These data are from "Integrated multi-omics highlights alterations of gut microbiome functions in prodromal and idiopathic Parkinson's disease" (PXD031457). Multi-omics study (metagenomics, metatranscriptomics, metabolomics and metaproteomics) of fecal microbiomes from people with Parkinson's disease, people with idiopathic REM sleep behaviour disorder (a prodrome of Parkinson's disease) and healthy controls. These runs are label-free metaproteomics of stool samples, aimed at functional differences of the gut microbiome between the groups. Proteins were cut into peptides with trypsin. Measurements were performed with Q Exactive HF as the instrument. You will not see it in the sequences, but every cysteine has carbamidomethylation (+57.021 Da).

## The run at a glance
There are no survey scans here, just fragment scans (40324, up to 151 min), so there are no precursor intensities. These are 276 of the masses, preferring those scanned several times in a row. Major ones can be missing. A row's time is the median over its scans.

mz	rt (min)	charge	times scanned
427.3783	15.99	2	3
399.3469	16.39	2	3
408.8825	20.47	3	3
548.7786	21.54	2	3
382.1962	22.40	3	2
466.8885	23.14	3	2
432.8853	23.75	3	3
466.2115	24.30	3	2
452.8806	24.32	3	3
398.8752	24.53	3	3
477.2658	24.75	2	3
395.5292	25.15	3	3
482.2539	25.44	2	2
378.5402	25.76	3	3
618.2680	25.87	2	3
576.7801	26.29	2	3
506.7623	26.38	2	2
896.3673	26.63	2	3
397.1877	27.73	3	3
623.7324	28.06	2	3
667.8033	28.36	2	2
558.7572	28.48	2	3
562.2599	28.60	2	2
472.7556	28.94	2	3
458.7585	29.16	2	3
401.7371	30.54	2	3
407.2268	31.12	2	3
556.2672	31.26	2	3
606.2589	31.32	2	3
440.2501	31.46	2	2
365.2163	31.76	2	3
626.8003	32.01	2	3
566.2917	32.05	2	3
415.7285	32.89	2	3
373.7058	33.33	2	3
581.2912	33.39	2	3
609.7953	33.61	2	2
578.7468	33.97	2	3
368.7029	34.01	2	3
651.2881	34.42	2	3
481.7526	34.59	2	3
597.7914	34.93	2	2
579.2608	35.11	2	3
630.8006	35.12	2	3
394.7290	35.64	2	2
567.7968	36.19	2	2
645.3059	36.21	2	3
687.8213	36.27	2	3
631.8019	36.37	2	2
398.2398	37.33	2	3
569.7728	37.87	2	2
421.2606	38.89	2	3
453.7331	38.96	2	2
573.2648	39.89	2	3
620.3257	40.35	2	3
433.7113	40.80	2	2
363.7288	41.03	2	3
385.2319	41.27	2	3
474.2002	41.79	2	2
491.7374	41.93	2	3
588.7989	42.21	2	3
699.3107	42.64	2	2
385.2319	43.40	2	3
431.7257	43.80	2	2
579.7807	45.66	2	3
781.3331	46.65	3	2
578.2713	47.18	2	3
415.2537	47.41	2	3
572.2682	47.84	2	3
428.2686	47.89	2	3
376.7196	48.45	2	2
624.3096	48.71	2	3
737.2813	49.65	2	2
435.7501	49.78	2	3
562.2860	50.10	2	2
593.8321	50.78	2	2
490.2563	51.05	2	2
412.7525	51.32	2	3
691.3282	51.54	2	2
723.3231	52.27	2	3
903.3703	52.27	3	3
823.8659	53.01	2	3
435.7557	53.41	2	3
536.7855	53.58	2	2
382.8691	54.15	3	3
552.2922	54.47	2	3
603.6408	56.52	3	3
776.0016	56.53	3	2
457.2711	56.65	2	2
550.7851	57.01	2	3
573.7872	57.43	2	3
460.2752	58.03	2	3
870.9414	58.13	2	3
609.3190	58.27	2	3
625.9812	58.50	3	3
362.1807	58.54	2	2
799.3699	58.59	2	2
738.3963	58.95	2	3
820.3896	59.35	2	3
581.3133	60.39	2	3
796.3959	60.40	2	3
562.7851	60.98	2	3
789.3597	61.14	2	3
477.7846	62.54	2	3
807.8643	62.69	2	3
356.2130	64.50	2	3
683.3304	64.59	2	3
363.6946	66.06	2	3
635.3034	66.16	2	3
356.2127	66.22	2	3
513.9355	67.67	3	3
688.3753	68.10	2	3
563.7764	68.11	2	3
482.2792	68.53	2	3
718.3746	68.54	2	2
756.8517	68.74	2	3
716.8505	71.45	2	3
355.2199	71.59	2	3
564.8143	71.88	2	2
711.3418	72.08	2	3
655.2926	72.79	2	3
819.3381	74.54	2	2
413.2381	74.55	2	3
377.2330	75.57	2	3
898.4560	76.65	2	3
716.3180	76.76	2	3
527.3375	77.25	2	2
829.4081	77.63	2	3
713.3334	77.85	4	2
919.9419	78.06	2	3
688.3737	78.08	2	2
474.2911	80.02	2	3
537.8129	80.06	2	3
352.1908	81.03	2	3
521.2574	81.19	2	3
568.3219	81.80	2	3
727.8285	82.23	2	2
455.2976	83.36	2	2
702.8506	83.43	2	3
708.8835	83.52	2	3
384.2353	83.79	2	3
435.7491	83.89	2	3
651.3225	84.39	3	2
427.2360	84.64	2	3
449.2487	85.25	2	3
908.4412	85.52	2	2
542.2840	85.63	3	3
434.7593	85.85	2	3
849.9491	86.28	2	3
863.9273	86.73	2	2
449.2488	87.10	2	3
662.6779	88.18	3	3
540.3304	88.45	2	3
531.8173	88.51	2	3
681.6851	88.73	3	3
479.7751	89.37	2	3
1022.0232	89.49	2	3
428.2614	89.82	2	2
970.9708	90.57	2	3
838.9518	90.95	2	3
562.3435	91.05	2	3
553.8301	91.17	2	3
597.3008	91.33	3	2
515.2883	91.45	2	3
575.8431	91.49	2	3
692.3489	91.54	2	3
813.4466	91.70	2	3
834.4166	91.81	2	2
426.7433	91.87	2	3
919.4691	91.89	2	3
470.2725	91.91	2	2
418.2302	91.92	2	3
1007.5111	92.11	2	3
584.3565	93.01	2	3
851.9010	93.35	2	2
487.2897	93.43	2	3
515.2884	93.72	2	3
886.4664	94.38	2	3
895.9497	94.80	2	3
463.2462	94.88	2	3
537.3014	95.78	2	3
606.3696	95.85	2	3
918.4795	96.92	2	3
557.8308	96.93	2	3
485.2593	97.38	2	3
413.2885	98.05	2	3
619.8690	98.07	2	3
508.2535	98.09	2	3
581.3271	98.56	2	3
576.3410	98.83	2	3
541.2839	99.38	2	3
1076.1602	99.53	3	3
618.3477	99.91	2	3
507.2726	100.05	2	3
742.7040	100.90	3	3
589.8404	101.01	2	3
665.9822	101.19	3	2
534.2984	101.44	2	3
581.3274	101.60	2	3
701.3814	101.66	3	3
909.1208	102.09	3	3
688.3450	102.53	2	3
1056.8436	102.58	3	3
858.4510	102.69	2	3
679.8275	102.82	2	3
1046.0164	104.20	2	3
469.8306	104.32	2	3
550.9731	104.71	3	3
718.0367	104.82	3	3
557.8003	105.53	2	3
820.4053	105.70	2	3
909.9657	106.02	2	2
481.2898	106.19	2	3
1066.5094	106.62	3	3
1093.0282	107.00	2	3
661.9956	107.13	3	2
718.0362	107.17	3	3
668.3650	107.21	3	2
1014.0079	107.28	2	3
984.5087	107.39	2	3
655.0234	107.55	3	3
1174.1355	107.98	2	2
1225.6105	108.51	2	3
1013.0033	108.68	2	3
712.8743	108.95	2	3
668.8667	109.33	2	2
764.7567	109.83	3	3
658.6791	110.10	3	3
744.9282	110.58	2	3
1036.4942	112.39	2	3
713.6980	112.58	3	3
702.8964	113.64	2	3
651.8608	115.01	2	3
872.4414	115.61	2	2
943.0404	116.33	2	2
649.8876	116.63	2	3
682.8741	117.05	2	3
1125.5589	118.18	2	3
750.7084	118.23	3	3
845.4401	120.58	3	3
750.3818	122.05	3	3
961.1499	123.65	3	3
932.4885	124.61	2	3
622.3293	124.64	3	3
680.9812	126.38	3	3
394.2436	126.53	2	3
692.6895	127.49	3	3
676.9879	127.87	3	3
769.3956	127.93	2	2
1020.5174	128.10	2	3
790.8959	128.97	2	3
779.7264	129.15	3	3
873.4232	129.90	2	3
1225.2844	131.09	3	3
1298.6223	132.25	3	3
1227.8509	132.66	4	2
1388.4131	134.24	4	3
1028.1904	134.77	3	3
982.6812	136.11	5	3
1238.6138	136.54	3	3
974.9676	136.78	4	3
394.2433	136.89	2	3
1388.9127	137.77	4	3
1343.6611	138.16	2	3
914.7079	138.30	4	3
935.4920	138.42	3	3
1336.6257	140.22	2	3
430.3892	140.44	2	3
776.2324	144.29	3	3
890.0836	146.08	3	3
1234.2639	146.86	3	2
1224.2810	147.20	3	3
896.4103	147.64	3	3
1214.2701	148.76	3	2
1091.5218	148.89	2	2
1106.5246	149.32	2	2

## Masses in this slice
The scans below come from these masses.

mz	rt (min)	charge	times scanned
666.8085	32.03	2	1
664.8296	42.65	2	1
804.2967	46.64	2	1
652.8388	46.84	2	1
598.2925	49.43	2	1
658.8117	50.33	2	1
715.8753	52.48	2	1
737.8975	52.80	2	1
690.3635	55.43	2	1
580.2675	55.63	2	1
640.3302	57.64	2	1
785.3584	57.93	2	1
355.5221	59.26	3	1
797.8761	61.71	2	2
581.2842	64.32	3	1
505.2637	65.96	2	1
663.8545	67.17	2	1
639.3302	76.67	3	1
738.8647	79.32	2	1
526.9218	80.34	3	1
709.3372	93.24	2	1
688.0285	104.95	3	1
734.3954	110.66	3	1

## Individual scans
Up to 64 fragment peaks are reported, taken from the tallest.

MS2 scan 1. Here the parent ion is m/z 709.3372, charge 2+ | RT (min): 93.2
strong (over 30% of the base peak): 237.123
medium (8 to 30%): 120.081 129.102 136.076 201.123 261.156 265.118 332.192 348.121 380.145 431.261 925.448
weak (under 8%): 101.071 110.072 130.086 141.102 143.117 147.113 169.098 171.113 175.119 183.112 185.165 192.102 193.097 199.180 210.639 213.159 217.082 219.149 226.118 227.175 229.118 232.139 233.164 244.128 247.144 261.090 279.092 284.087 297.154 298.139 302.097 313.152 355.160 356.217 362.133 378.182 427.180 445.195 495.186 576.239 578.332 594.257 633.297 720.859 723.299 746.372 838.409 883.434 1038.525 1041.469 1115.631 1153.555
Peptide call: TYDLSEMFVANK
Assignment confidence: 0.99
Assigned peaks: {"y1": 147.113, "y2": 261.156, "y3": 332.192, "y4": 431.261, "y5": 578.332, "y7": 838.409, "y8": 925.448, "y9": 1038.525, "y10": 1153.555, "b2": 265.118, "b3": 380.145, "y1-H2O": 129.102, "y1-NH3": 130.086, "y2-NH3": 244.128, "b3-H2O": 362.133, "a2": 237.123, "int VA-CO": 143.117, "int VA": 171.113, "int LS-H2O": 183.112, "int LS": 201.123, "int SE": 217.082, "int FV-CO": 219.149, "int DL": 229.118, "int FV": 247.144, "int EM": 261.090, "int YD": 279.092, "int SEM": 348.121, "int MFV": 378.182, "int DLSE": 445.195, "int SEMF": 495.186, "F immonium": 120.081, "Y immonium": 136.076}

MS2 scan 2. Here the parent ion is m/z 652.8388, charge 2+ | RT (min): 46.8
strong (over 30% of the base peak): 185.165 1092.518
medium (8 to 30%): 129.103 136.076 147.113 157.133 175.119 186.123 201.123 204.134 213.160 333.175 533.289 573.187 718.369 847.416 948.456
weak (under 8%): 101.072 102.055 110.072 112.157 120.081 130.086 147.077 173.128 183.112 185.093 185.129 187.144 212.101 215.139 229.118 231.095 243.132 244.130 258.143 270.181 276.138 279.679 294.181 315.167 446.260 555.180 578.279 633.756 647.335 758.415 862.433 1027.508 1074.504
Peptide call: IVGSTEANSLEGK
Assignment confidence: 0.99
Assigned peaks: {"y1": 147.113, "y2": 204.134, "y3": 333.175, "y4": 446.260, "y5": 533.289, "y6": 647.335, "y7": 718.369, "y8": 847.416, "y9": 948.456, "y11": 1092.518, "b2": 213.160, "b3": 270.181, "y1-H2O": 129.103, "y1-NH3": 130.086, "y2-H2O": 186.123, "y3-H2O": 315.167, "y11-H2O": 1074.504, "a2": 185.165, "int SL-CO": 173.128, "int SL-H2O": 183.112, "int SL": 201.123, "int LE-CO": 215.139, "int TE": 231.095, "int LE": 243.132, "int VGS": 244.130, "E immonium": 102.055}

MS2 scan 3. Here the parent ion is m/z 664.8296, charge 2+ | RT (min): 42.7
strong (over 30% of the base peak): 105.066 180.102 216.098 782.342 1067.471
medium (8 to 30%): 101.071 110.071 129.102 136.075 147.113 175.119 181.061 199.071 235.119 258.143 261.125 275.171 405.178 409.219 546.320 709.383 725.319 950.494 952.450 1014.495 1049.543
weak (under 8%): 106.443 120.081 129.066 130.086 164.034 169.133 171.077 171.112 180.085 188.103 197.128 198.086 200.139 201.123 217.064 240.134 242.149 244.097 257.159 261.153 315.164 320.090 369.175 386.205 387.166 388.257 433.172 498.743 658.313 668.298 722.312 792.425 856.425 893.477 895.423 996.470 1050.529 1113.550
Peptide call: SQVGTM(+15.99)YGTLQK
Assignment confidence: 0.99
Assigned peaks: {"y1": 147.113, "y2": 275.171, "y3": 388.257, "y5": 546.320, "y6": 709.383, "y7": 856.425, "y9": 1014.495, "y10": 1113.550, "b2": 216.098, "b3": 315.164, "y1-H2O": 129.102, "y1-NH3": 130.086, "y2-H2O": 257.159, "y2-NH3": 258.143, "y7-CH4SO": 792.425, "y8-CH4SO": 893.477, "y9-CH4SO": 950.494, "y9-H2O": 996.470, "y9-H2O++": 498.743, "b2-H2O": 198.086, "b2-NH3": 199.071, "a2": 188.103, "int QVGT": 386.205, "int VGTM(+15.99)": 405.178, "Q immonium": 101.071, "Y immonium": 136.075}

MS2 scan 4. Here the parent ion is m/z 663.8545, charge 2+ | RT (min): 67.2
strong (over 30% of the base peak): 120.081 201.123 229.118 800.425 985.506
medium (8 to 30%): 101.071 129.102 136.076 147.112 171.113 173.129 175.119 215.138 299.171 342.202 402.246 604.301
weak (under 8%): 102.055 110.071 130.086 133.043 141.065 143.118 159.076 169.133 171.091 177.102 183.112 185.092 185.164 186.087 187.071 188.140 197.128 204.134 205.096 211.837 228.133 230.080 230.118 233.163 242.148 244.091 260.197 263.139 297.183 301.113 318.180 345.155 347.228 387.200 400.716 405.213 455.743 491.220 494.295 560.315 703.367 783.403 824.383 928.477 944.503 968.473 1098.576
Peptide call: DLIGQPVSDNIR
Assignment confidence: 0.99
Assigned peaks: {"y1": 175.119, "y3": 402.246, "y5": 604.301, "y6": 703.367, "y7": 800.425, "y7++": 400.716, "y8": 928.477, "y9": 985.506, "b2": 229.118, "b3": 342.202, "y7-NH3": 783.403, "y8-H2O++": 455.743, "y9-NH3": 968.473, "a2": 201.123, "int IG-CO": 143.118, "int PV-CO": 169.133, "int IG": 171.113, "int GQ": 186.087, "int PV": 197.128, "int NI": 228.133, "int DN": 230.080, "int IGQ": 299.171, "Q immonium": 101.071, "b2 iso1": 230.118}

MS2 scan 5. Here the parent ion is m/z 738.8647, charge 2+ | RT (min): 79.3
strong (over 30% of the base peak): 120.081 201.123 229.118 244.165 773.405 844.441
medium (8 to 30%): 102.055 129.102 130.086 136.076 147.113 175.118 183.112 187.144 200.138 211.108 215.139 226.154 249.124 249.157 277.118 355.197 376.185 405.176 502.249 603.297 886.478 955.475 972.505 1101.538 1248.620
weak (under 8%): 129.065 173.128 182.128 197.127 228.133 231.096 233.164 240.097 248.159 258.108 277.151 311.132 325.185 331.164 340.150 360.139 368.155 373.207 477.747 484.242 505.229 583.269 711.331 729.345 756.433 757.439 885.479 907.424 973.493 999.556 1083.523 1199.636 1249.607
Peptide call: DLFEQAGITEEPK
Assignment confidence: 0.99
Assigned peaks: {"y1": 147.113, "y2": 244.165, "y3": 373.207, "y4": 502.249, "y5": 603.297, "y7": 773.405, "y8": 844.441, "y9": 972.505, "y10": 1101.538, "y11": 1248.620, "b2": 229.118, "b3": 376.185, "b4": 505.229, "y1-H2O": 129.102, "y1-NH3": 130.086, "y2-H2O": 226.154, "y3-H2O": 355.197, "y4-H2O": 484.242, "y9-NH3": 955.475, "y9-H2O++": 477.747, "y10-H2O": 1083.523, "b2-H2O": 211.108, "a2": 201.123, "int AG": 129.065, "int IT-CO": 187.144, "int IT-H2O": 197.127, "int IT": 215.139, "int TE": 231.096, "int EQ-H2O": 240.097, "int FE-CO": 249.124, "int EQ": 258.108, "int FE": 277.118, "int TEE": 360.139, "int FEQ": 405.176, "E immonium": 102.055, "F immonium": 120.081, "y9 iso1": 973.493, "y11 iso1": 1249.607}

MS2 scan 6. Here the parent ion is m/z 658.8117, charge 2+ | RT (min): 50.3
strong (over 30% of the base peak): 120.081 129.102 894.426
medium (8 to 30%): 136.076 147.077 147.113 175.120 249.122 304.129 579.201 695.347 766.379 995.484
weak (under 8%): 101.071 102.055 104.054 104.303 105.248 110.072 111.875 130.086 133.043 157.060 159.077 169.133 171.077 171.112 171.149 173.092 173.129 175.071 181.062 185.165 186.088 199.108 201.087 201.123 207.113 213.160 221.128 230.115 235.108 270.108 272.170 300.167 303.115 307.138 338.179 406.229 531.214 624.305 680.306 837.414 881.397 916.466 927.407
Peptide call: SSFTGAAASMSTAK
Assignment confidence: 0.99
Assigned peaks: {"y1": 147.113, "y4": 406.229, "y6": 624.305, "y7": 695.347, "y8": 766.379, "y9": 837.414, "y10": 894.426, "y11": 995.484, "b2": 175.071, "y1-H2O": 129.102, "y1-NH3": 130.086, "y2-NH3": 201.123, "b2-H2O": 157.060, "b3-H2O": 304.129, "a2": 147.077, "int TG": 159.077, "int TA": 173.092, "int SF-CO": 207.113, "int FT-CO": 221.128, "int TGA": 230.115, "int SF": 235.108, "int FT": 249.122, "M immonium": 104.054, "F immonium": 120.081}

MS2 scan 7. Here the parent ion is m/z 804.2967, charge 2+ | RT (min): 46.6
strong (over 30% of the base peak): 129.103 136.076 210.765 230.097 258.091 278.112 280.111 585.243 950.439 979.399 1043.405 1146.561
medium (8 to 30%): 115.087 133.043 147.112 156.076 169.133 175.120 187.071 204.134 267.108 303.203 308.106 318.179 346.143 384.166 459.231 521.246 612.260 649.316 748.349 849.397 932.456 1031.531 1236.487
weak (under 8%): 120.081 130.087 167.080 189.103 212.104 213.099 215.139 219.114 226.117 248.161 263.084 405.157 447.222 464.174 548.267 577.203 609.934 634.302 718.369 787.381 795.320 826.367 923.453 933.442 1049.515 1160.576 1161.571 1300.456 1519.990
Peptide call: CFPCPSGGCPQM(+15.99)GH
Assignment confidence: 0.85
Assigned peaks: {"y1": 156.076, "y2": 213.099, "y5": 585.243, "y10": 1043.405, "y12": 1300.456, "b2": 308.106, "b3": 405.157, "y5-CH4SO": 521.246, "y8-CH4SO": 795.320, "y10-CH4SO": 979.399, "y12-CH4SO": 1236.487, "a1": 133.043, "a2": 280.111, "F immonium": 120.081}

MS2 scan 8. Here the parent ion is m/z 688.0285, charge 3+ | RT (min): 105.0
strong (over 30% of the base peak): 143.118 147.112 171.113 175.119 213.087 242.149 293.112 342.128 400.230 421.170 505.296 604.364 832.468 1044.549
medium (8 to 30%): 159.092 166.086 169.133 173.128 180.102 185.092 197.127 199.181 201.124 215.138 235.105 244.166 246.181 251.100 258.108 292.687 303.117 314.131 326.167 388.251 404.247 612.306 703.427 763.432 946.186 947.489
Peptide call: GIYEQLLSNPDEVVTGTVK
Assignment confidence: 0.99
Assigned peaks: {"y1": 147.112, "y2": 246.181, "y4": 404.247, "y5": 505.296, "y6": 604.364, "y7": 703.427, "y8": 832.468, "y9": 947.489, "y10": 1044.549, "b2": 171.113, "a2": 143.118, "int PDE": 342.128, "int YEQ": 421.170}

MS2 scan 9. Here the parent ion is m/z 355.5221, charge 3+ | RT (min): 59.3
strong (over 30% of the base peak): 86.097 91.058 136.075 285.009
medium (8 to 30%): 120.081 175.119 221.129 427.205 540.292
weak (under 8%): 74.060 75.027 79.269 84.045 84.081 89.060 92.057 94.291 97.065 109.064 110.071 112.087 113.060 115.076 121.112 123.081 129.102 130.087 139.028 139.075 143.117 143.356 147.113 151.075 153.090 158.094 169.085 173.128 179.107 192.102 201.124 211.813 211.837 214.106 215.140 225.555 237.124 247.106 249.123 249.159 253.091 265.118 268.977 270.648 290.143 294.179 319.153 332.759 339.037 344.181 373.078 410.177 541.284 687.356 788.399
Peptide call: LYTFIHDR
Assignment confidence: 0.99
Assigned peaks: {"y1": 175.119, "y2": 290.143, "y3": 427.205, "y3++": 214.106, "y4": 540.292, "y4++": 270.648, "y5": 687.356, "y5++": 344.181, "y6": 788.399, "y1-NH3": 158.094, "y3-NH3": 410.177, "a2": 249.159, "T immonium": 74.060, "L/I immonium": 86.097, "H immonium": 110.071, "R-NH3 immonium": 112.087, "F immonium": 120.081, "Y immonium": 136.075}

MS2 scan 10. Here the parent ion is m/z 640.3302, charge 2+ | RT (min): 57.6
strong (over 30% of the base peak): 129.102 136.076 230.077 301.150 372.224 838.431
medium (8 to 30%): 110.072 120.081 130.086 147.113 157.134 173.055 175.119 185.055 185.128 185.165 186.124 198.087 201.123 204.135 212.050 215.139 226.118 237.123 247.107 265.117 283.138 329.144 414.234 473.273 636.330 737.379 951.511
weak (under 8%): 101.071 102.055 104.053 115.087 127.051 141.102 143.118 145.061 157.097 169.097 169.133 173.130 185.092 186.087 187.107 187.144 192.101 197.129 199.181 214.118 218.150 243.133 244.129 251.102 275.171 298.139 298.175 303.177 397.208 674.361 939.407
Peptide call: N(+0.98)GGVITTYTPAGK
Assignment confidence: 0.98
Assigned peaks: {"y1": 147.113, "y2": 204.135, "y3": 275.171, "y4": 372.224, "y5": 473.273, "y6": 636.330, "y7": 737.379, "y8": 838.431, "y9": 951.511, "b2": 173.055, "b3": 230.077, "b4": 329.144, "y1-H2O": 129.102, "y1-NH3": 130.086, "y2-H2O": 186.124, "y2-NH3": 187.107, "a2": 145.061, "a4": 301.150, "int PA-CO": 141.102, "int GV": 157.097, "int PA": 169.097, "int IT-CO": 187.144, "int IT-H2O": 197.129, "int GGV": 214.118, "int IT": 215.139, "int PAG": 226.118, "int TY-CO": 237.123, "int TY-H2O": 247.107, "int TY": 265.117, "Y immonium": 136.076}

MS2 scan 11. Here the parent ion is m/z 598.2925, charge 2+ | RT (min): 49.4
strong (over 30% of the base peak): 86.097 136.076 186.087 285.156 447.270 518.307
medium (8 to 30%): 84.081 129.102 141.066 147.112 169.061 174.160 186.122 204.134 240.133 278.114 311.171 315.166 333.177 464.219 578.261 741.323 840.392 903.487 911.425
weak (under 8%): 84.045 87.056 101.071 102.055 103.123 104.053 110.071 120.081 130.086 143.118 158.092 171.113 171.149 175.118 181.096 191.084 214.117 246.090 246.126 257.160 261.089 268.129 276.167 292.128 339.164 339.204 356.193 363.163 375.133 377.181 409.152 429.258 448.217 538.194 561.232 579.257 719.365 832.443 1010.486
Peptide call: ANVAVYNMEGK
Assignment confidence: 0.99
Assigned peaks: {"y1": 147.112, "y2": 204.134, "y3": 333.177, "y4": 464.219, "y5": 578.261, "y6": 741.323, "y7": 840.392, "y8": 911.425, "b2": 186.087, "b3": 285.156, "b4": 356.193, "y1-H2O": 129.102, "y1-NH3": 130.086, "y2-H2O": 186.122, "y3-H2O": 315.166, "y5-NH3": 561.232, "b2-NH3": 169.061, "b3-NH3": 268.129, "b4-NH3": 339.164, "a2": 158.092, "a3": 257.160, "int VA-CO": 143.118, "int VA": 171.113, "int NV": 214.117, "int NM": 246.090, "int ME": 261.089, "int YN": 278.114, "int NME": 375.133, "int VYN": 377.181, "int YNM": 409.152, "int AVYN": 448.217, "int YNME": 538.194, "E-H2O immonium": 84.045, "K-NH3 immonium": 84.081, "N immonium": 87.056, "E immonium": 102.055, "M immonium": 104.053, "Y immonium": 136.076, "y5 iso1": 579.257}

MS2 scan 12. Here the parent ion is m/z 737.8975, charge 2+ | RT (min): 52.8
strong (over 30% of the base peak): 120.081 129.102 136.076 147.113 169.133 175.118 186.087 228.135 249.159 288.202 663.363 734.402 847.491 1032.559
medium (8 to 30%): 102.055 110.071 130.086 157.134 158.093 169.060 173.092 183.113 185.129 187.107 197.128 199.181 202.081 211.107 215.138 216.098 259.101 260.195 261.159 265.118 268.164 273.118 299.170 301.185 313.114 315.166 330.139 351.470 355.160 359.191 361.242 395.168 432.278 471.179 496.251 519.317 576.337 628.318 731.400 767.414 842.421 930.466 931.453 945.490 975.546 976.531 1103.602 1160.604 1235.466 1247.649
Peptide call: LNSGAGQLASGSATLK
Assignment confidence: 0.99
Assigned peaks: {"y1": 147.113, "y2": 260.195, "y3": 361.242, "y4": 432.278, "y5": 519.317, "y6": 576.337, "y7": 663.363, "y8": 734.402, "y9": 847.491, "y10": 975.546, "y11": 1032.559, "y12": 1103.602, "y13": 1160.604, "y14": 1247.649, "b2": 228.135, "b3": 315.166, "b7": 628.318, "y1-H2O": 129.102, "y1-NH3": 130.086, "y8-NH3++": 359.191, "b2-NH3": 211.107, "b4-NH3": 355.160, "int LA-CO": 157.134, "int GQ-CO": 158.093, "int AT": 173.092, "int LA": 185.129, "int GQ": 186.087, "int TL-H2O": 197.128, "int NS": 202.081, "int TL": 215.138, "int SGA": 216.098, "int NSG": 259.101, "int SGAG": 273.118, "int GQL": 299.170, "int NSGA": 330.139}

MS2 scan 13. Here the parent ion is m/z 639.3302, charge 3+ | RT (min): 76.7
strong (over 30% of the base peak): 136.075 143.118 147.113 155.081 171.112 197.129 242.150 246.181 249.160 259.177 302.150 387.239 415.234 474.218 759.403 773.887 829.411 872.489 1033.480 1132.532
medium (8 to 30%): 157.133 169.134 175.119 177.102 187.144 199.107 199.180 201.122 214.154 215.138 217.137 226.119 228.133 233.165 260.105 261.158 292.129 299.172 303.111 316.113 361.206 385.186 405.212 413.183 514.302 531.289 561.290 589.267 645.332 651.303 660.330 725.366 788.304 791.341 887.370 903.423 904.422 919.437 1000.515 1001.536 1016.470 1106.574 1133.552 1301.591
Peptide call: AGLQPGFLVNKDDAEDVK
Assignment confidence: 0.99
Assigned peaks: {"y1": 147.113, "y2": 246.181, "y3": 361.206, "y5": 561.290, "y7": 791.341, "y8": 919.437, "y9": 1033.480, "y13++": 725.366, "y14++": 773.887, "b3": 242.150, "y15-NH3++": 829.411, "a3": 214.154, "int GLQ": 299.172, "int PGF": 302.150, "int DAE": 316.113, "int PGFL": 415.234, "int PGFLV": 514.302}

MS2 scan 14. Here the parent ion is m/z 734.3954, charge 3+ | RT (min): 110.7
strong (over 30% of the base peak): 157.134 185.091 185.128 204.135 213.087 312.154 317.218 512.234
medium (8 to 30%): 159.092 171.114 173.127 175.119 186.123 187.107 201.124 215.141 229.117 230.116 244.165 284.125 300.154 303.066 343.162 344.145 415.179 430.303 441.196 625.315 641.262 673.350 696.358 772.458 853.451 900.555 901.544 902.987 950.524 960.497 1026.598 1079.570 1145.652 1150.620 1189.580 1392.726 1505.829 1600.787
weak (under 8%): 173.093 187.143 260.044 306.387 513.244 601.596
Peptide call: IAPDVEALAEEYKDQVIIGK
Assignment confidence: 0.99
Assigned peaks: {"y2": 204.135, "y3": 317.218, "y4": 430.303, "y7": 772.458, "y8": 900.555, "y12": 1392.726, "y13": 1505.829, "y15++": 853.451, "y16++": 902.987, "y17++": 960.497, "b2": 185.128, "b6": 625.315, "b7": 696.358, "y2-H2O": 186.123, "y2-NH3": 187.107, "a2": 157.134, "int APD": 284.125, "int VEA": 300.154, "int PDV": 312.154, "int DQV": 343.162, "int DVE": 344.145, "int DVEA": 415.179, "int PDVE": 441.196, "int PDVEA": 512.234, "int PDVEA iso1": 513.244, "y8 iso1": 901.544}

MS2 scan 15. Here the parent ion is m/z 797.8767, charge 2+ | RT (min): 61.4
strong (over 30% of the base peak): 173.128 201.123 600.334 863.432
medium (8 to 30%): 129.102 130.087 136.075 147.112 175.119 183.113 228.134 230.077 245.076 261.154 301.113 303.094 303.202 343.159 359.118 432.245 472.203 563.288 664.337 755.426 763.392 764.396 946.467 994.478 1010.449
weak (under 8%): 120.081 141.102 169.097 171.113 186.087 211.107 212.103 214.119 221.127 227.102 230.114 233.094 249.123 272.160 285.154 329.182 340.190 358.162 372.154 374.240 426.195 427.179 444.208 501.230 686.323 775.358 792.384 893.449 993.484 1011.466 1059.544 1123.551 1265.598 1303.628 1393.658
Peptide call: INDEIM(+15.99)AQTMEGVK
Assignment confidence: 0.99
Assigned peaks: {"y1": 147.112, "y3": 303.202, "y4": 432.245, "y5": 563.288, "y6": 664.337, "y7": 792.384, "y8": 863.432, "y9": 1010.449, "y10": 1123.551, "b2": 228.134, "b3": 343.159, "b4": 472.203, "y1-H2O": 129.102, "y1-NH3": 130.087, "y7-NH3": 775.358, "y9-CH4SO": 946.467, "y10-CH4SO": 1059.544, "y12-CH4SO": 1303.628, "b2-NH3": 211.107, "a4": 444.208, "int DEI": 358.162, "int NDE": 359.118, "y9 iso1": 1011.466}

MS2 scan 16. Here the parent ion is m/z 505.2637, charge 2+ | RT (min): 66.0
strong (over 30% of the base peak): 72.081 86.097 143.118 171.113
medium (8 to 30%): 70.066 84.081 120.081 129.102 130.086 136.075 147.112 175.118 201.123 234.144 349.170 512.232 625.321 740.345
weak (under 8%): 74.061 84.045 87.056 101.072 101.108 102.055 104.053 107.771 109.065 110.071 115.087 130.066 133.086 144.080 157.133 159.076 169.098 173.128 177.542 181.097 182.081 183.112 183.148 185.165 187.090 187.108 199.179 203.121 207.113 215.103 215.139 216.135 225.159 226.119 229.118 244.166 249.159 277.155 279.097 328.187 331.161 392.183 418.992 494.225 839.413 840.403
Peptide call: GLVDLYDSK
Assignment confidence: 0.99
Assigned peaks: {"y1": 147.112, "y2": 234.144, "y3": 349.170, "y4": 512.232, "y5": 625.321, "y6": 740.345, "y7": 839.413, "b2": 171.113, "y1-H2O": 129.102, "y1-NH3": 130.086, "y2-H2O": 216.135, "y3-H2O": 331.161, "y4-H2O": 494.225, "a2": 143.118, "int VD-CO": 187.108, "int DL-CO": 201.123, "int VD": 215.103, "int DL": 229.118, "int LY-CO": 249.159, "int LY": 277.155, "int YD": 279.097, "int LVD": 328.187, "int DLY": 392.183, "V immonium": 72.081, "K-NH3 immonium": 84.081, "L/I immonium": 86.097, "K immonium": 101.108, "Y immonium": 136.075, "y7 iso1": 840.403}

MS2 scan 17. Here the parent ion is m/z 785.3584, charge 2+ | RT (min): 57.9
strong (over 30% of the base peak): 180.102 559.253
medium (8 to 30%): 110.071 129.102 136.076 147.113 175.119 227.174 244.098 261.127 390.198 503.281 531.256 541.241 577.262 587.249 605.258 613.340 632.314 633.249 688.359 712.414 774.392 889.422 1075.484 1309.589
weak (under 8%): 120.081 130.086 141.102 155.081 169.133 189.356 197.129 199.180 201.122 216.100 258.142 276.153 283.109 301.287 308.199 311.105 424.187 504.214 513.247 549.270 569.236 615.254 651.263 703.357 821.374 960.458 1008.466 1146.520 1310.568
Peptide call: IM(+15.99)YADADAAELNEK
Assignment confidence: 0.99
Assigned peaks: {"y1": 147.113, "y2": 276.153, "y3": 390.198, "y4": 503.281, "y5": 632.314, "y6": 703.357, "y7": 774.392, "y8": 889.422, "y9": 960.458, "y10": 1075.484, "y11": 1146.520, "y12": 1309.589, "b2": 261.127, "b3": 424.187, "y1-H2O": 129.102, "y1-NH3": 130.086, "y2-H2O": 258.142, "b2-CH4SO": 197.129, "Y immonium": 136.076}

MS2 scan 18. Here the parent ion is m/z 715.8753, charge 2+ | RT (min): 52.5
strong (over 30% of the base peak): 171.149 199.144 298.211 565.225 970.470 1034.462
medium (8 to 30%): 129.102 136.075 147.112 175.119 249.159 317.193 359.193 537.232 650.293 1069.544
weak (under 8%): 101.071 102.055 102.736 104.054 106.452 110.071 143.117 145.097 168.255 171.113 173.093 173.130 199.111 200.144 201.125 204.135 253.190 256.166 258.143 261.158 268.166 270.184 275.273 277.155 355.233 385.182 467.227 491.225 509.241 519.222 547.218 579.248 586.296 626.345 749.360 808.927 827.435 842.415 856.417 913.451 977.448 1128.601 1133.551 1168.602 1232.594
Peptide call: VVVVGGGNVAM(+15.99)DAAR
Assignment confidence: 0.99
Assigned peaks: {"y1": 175.119, "y3": 317.193, "y5": 579.248, "y6": 650.293, "y7": 749.360, "y10": 977.448, "y11": 1034.462, "y13": 1232.594, "b2": 199.144, "b3": 298.211, "y6-CH4SO": 586.296, "y9-CH4SO": 856.417, "y10-CH4SO": 913.451, "y11-CH4SO": 970.470, "y12-CH4SO": 1069.544, "y13-CH4SO": 1168.602, "a2": 171.149, "int VA-CO": 143.117, "int VA": 171.113, "int VVG": 256.166, "int VVVG": 355.233, "M immonium": 104.054, "b2 iso1": 200.144}

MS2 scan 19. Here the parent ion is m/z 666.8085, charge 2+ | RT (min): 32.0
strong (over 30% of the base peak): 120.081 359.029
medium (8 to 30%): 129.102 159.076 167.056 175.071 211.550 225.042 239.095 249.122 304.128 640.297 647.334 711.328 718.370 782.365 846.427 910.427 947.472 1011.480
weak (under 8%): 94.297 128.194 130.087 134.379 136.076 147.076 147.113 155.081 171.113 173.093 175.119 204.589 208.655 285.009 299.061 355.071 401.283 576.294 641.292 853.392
Relative to scan 6, the neutral mass is about 15.99 Da heavier. Recurring here: scan 6's b2 and y1. Moved by the same mass: that scan's y6 to 640.297, y7 to 711.328, y8 to 782.365, y9 to 853.392, y10 to 910.427.
Peptide call: SSFTGAAASM(+15.99)STAK
Assignment confidence: 0.99
Assigned peaks: {"y1": 147.113, "y6": 640.297, "y7": 711.328, "y8": 782.365, "y9": 853.392, "y10": 910.427, "y11": 1011.480, "b2": 175.071, "y1-H2O": 129.102, "y1-NH3": 130.087, "y6-CH4SO": 576.294, "y7-CH4SO": 647.334, "y8-CH4SO": 718.370, "y10-CH4SO": 846.427, "y11-CH4SO": 947.472, "b3-H2O": 304.128, "a2": 147.076, "int TA-H2O": 155.081, "int TG": 159.076, "int TA": 173.093, "int FT": 249.122, "F immonium": 120.081, "y6 iso1": 641.292}

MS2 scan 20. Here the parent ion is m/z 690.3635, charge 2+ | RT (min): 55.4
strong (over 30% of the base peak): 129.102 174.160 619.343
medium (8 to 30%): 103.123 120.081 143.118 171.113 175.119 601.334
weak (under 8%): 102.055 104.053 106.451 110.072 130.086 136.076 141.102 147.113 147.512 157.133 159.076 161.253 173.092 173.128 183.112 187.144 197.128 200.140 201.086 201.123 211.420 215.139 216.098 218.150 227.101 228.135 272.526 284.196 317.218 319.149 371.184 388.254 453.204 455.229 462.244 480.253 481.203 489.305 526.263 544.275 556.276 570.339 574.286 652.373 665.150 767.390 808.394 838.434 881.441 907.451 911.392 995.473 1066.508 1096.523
Peptide call: AVLTNNDYTAVAK
Assignment confidence: 0.99
Assigned peaks: {"y1": 147.113, "y2": 218.150, "y3": 317.218, "y4": 388.254, "y5": 489.305, "y6": 652.373, "y7": 767.390, "y8": 881.441, "y9": 995.473, "y10": 1096.523, "b2": 171.113, "b3": 284.196, "y1-H2O": 129.102, "y1-NH3": 130.086, "y2-H2O": 200.140, "y2-NH3": 201.123, "a2": 143.118, "Y immonium": 136.076}

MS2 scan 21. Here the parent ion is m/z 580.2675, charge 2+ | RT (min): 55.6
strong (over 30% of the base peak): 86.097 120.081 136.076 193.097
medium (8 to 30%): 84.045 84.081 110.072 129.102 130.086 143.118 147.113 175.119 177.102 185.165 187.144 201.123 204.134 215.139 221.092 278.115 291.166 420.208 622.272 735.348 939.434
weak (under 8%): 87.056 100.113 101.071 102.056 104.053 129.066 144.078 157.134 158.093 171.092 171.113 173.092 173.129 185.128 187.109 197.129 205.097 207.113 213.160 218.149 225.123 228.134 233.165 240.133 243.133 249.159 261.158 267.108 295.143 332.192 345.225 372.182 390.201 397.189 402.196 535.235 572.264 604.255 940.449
Peptide call: GYGFISDESGK
Assignment confidence: 0.99
Assigned peaks: {"y1": 147.113, "y2": 204.134, "y3": 291.166, "y4": 420.208, "y5": 535.235, "y6": 622.272, "y7": 735.348, "y9": 939.434, "b2": 221.092, "b3": 278.115, "y1-H2O": 129.102, "y1-NH3": 130.086, "y2-NH3": 187.109, "y4-H2O": 402.196, "y6-H2O": 604.255, "a2": 193.097, "int IS-CO": 173.129, "int GF-CO": 177.102, "int IS": 201.123, "int GF": 205.097, "int FI-CO": 233.165, "int FI": 261.158, "E-H2O immonium": 84.045, "K-NH3 immonium": 84.081, "L/I immonium": 86.097, "E immonium": 102.056, "F immonium": 120.081, "Y immonium": 136.076, "y9 iso1": 940.449}

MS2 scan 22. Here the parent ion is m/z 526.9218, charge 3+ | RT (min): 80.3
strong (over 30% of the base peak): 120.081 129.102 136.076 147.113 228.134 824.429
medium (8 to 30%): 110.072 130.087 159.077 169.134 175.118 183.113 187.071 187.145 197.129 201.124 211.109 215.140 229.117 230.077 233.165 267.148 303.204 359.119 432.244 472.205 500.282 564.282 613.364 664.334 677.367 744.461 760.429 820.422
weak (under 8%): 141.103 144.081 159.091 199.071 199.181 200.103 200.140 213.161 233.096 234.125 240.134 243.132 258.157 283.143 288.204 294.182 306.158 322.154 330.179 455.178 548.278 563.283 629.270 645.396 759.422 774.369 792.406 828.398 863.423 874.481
Against scan 15, the neutral mass is about 16.00 Da lighter. The peaks in common include scan 15's b2, b4, y1, y3, y4, y5, y6 and y8.
Peptide call: INDEIMAQTMEGVK
Assignment confidence: 0.99
Assigned peaks: {"y1": 147.113, "y3": 303.204, "y4": 432.244, "y5": 563.283, "y6": 664.334, "y7": 792.406, "y8": 863.423, "b2": 228.134, "b4": 472.205, "y1-H2O": 129.102, "y1-NH3": 130.087, "y7-H2O": 774.369, "b2-NH3": 211.109, "b4-NH3": 455.178, "a2": 200.140, "int NDE": 359.119}

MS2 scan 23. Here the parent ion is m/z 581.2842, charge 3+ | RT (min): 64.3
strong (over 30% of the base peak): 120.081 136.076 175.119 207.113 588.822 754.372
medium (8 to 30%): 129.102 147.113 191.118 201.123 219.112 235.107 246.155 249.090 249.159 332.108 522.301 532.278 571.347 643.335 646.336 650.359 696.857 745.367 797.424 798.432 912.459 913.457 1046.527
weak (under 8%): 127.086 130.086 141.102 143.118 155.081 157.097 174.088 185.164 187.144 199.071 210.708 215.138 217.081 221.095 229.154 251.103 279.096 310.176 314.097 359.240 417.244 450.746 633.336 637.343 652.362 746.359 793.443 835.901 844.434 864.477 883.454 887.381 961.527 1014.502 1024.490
Peptide call: AYDTDIYTRPEIER
Assignment confidence: 0.99
Assigned peaks: {"y1": 175.119, "y3": 417.244, "y5": 643.335, "y7++": 450.746, "y8++": 532.278, "y9++": 588.822, "y10++": 646.336, "y11++": 696.857, "y12++": 754.372, "y13++": 835.901, "b2": 235.107, "y7-NH3": 883.454, "y8-NH3": 1046.527, "y12-H2O++": 745.367, "a2": 207.113, "int DT-H2O": 199.071, "int DT": 217.081, "int YD-CO": 251.103, "int YD": 279.096, "int DTD-H2O": 314.097, "int DTD": 332.108, "Y immonium": 136.076}

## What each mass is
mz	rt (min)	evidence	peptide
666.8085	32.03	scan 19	SSFTGAAASM(+15.99)STAK
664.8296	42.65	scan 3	SQVGTM(+15.99)YGTLQK
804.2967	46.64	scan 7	CFPCPSGGCPQM(+15.99)GH
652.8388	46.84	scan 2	IVGSTEANSLEGK
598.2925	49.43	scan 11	ANVAVYNMEGK
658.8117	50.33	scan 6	SSFTGAAASMSTAK
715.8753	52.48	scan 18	VVVVGGGNVAM(+15.99)DAAR
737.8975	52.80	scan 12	LNSGAGQLASGSATLK
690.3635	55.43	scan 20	AVLTNNDYTAVAK
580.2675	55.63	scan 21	GYGFISDESGK
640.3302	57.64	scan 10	N(+0.98)GGVITTYTPAGK
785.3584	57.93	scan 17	IM(+15.99)YADADAAELNEK
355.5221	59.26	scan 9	LYTFIHDR
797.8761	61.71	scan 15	INDEIM(+15.99)AQTMEGVK
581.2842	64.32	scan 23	AYDTDIYTRPEIER
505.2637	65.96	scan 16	GLVDLYDSK
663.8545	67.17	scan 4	DLIGQPVSDNIR
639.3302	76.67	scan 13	AGLQPGFLVNKDDAEDVK
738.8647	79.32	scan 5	DLFEQAGITEEPK
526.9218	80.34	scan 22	INDEIMAQTMEGVK
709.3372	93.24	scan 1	TYDLSEMFVANK
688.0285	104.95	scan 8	GIYEQLLSNPDEVVTGTVK
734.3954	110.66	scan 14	IAPDVEALAEEYKDQVIIGK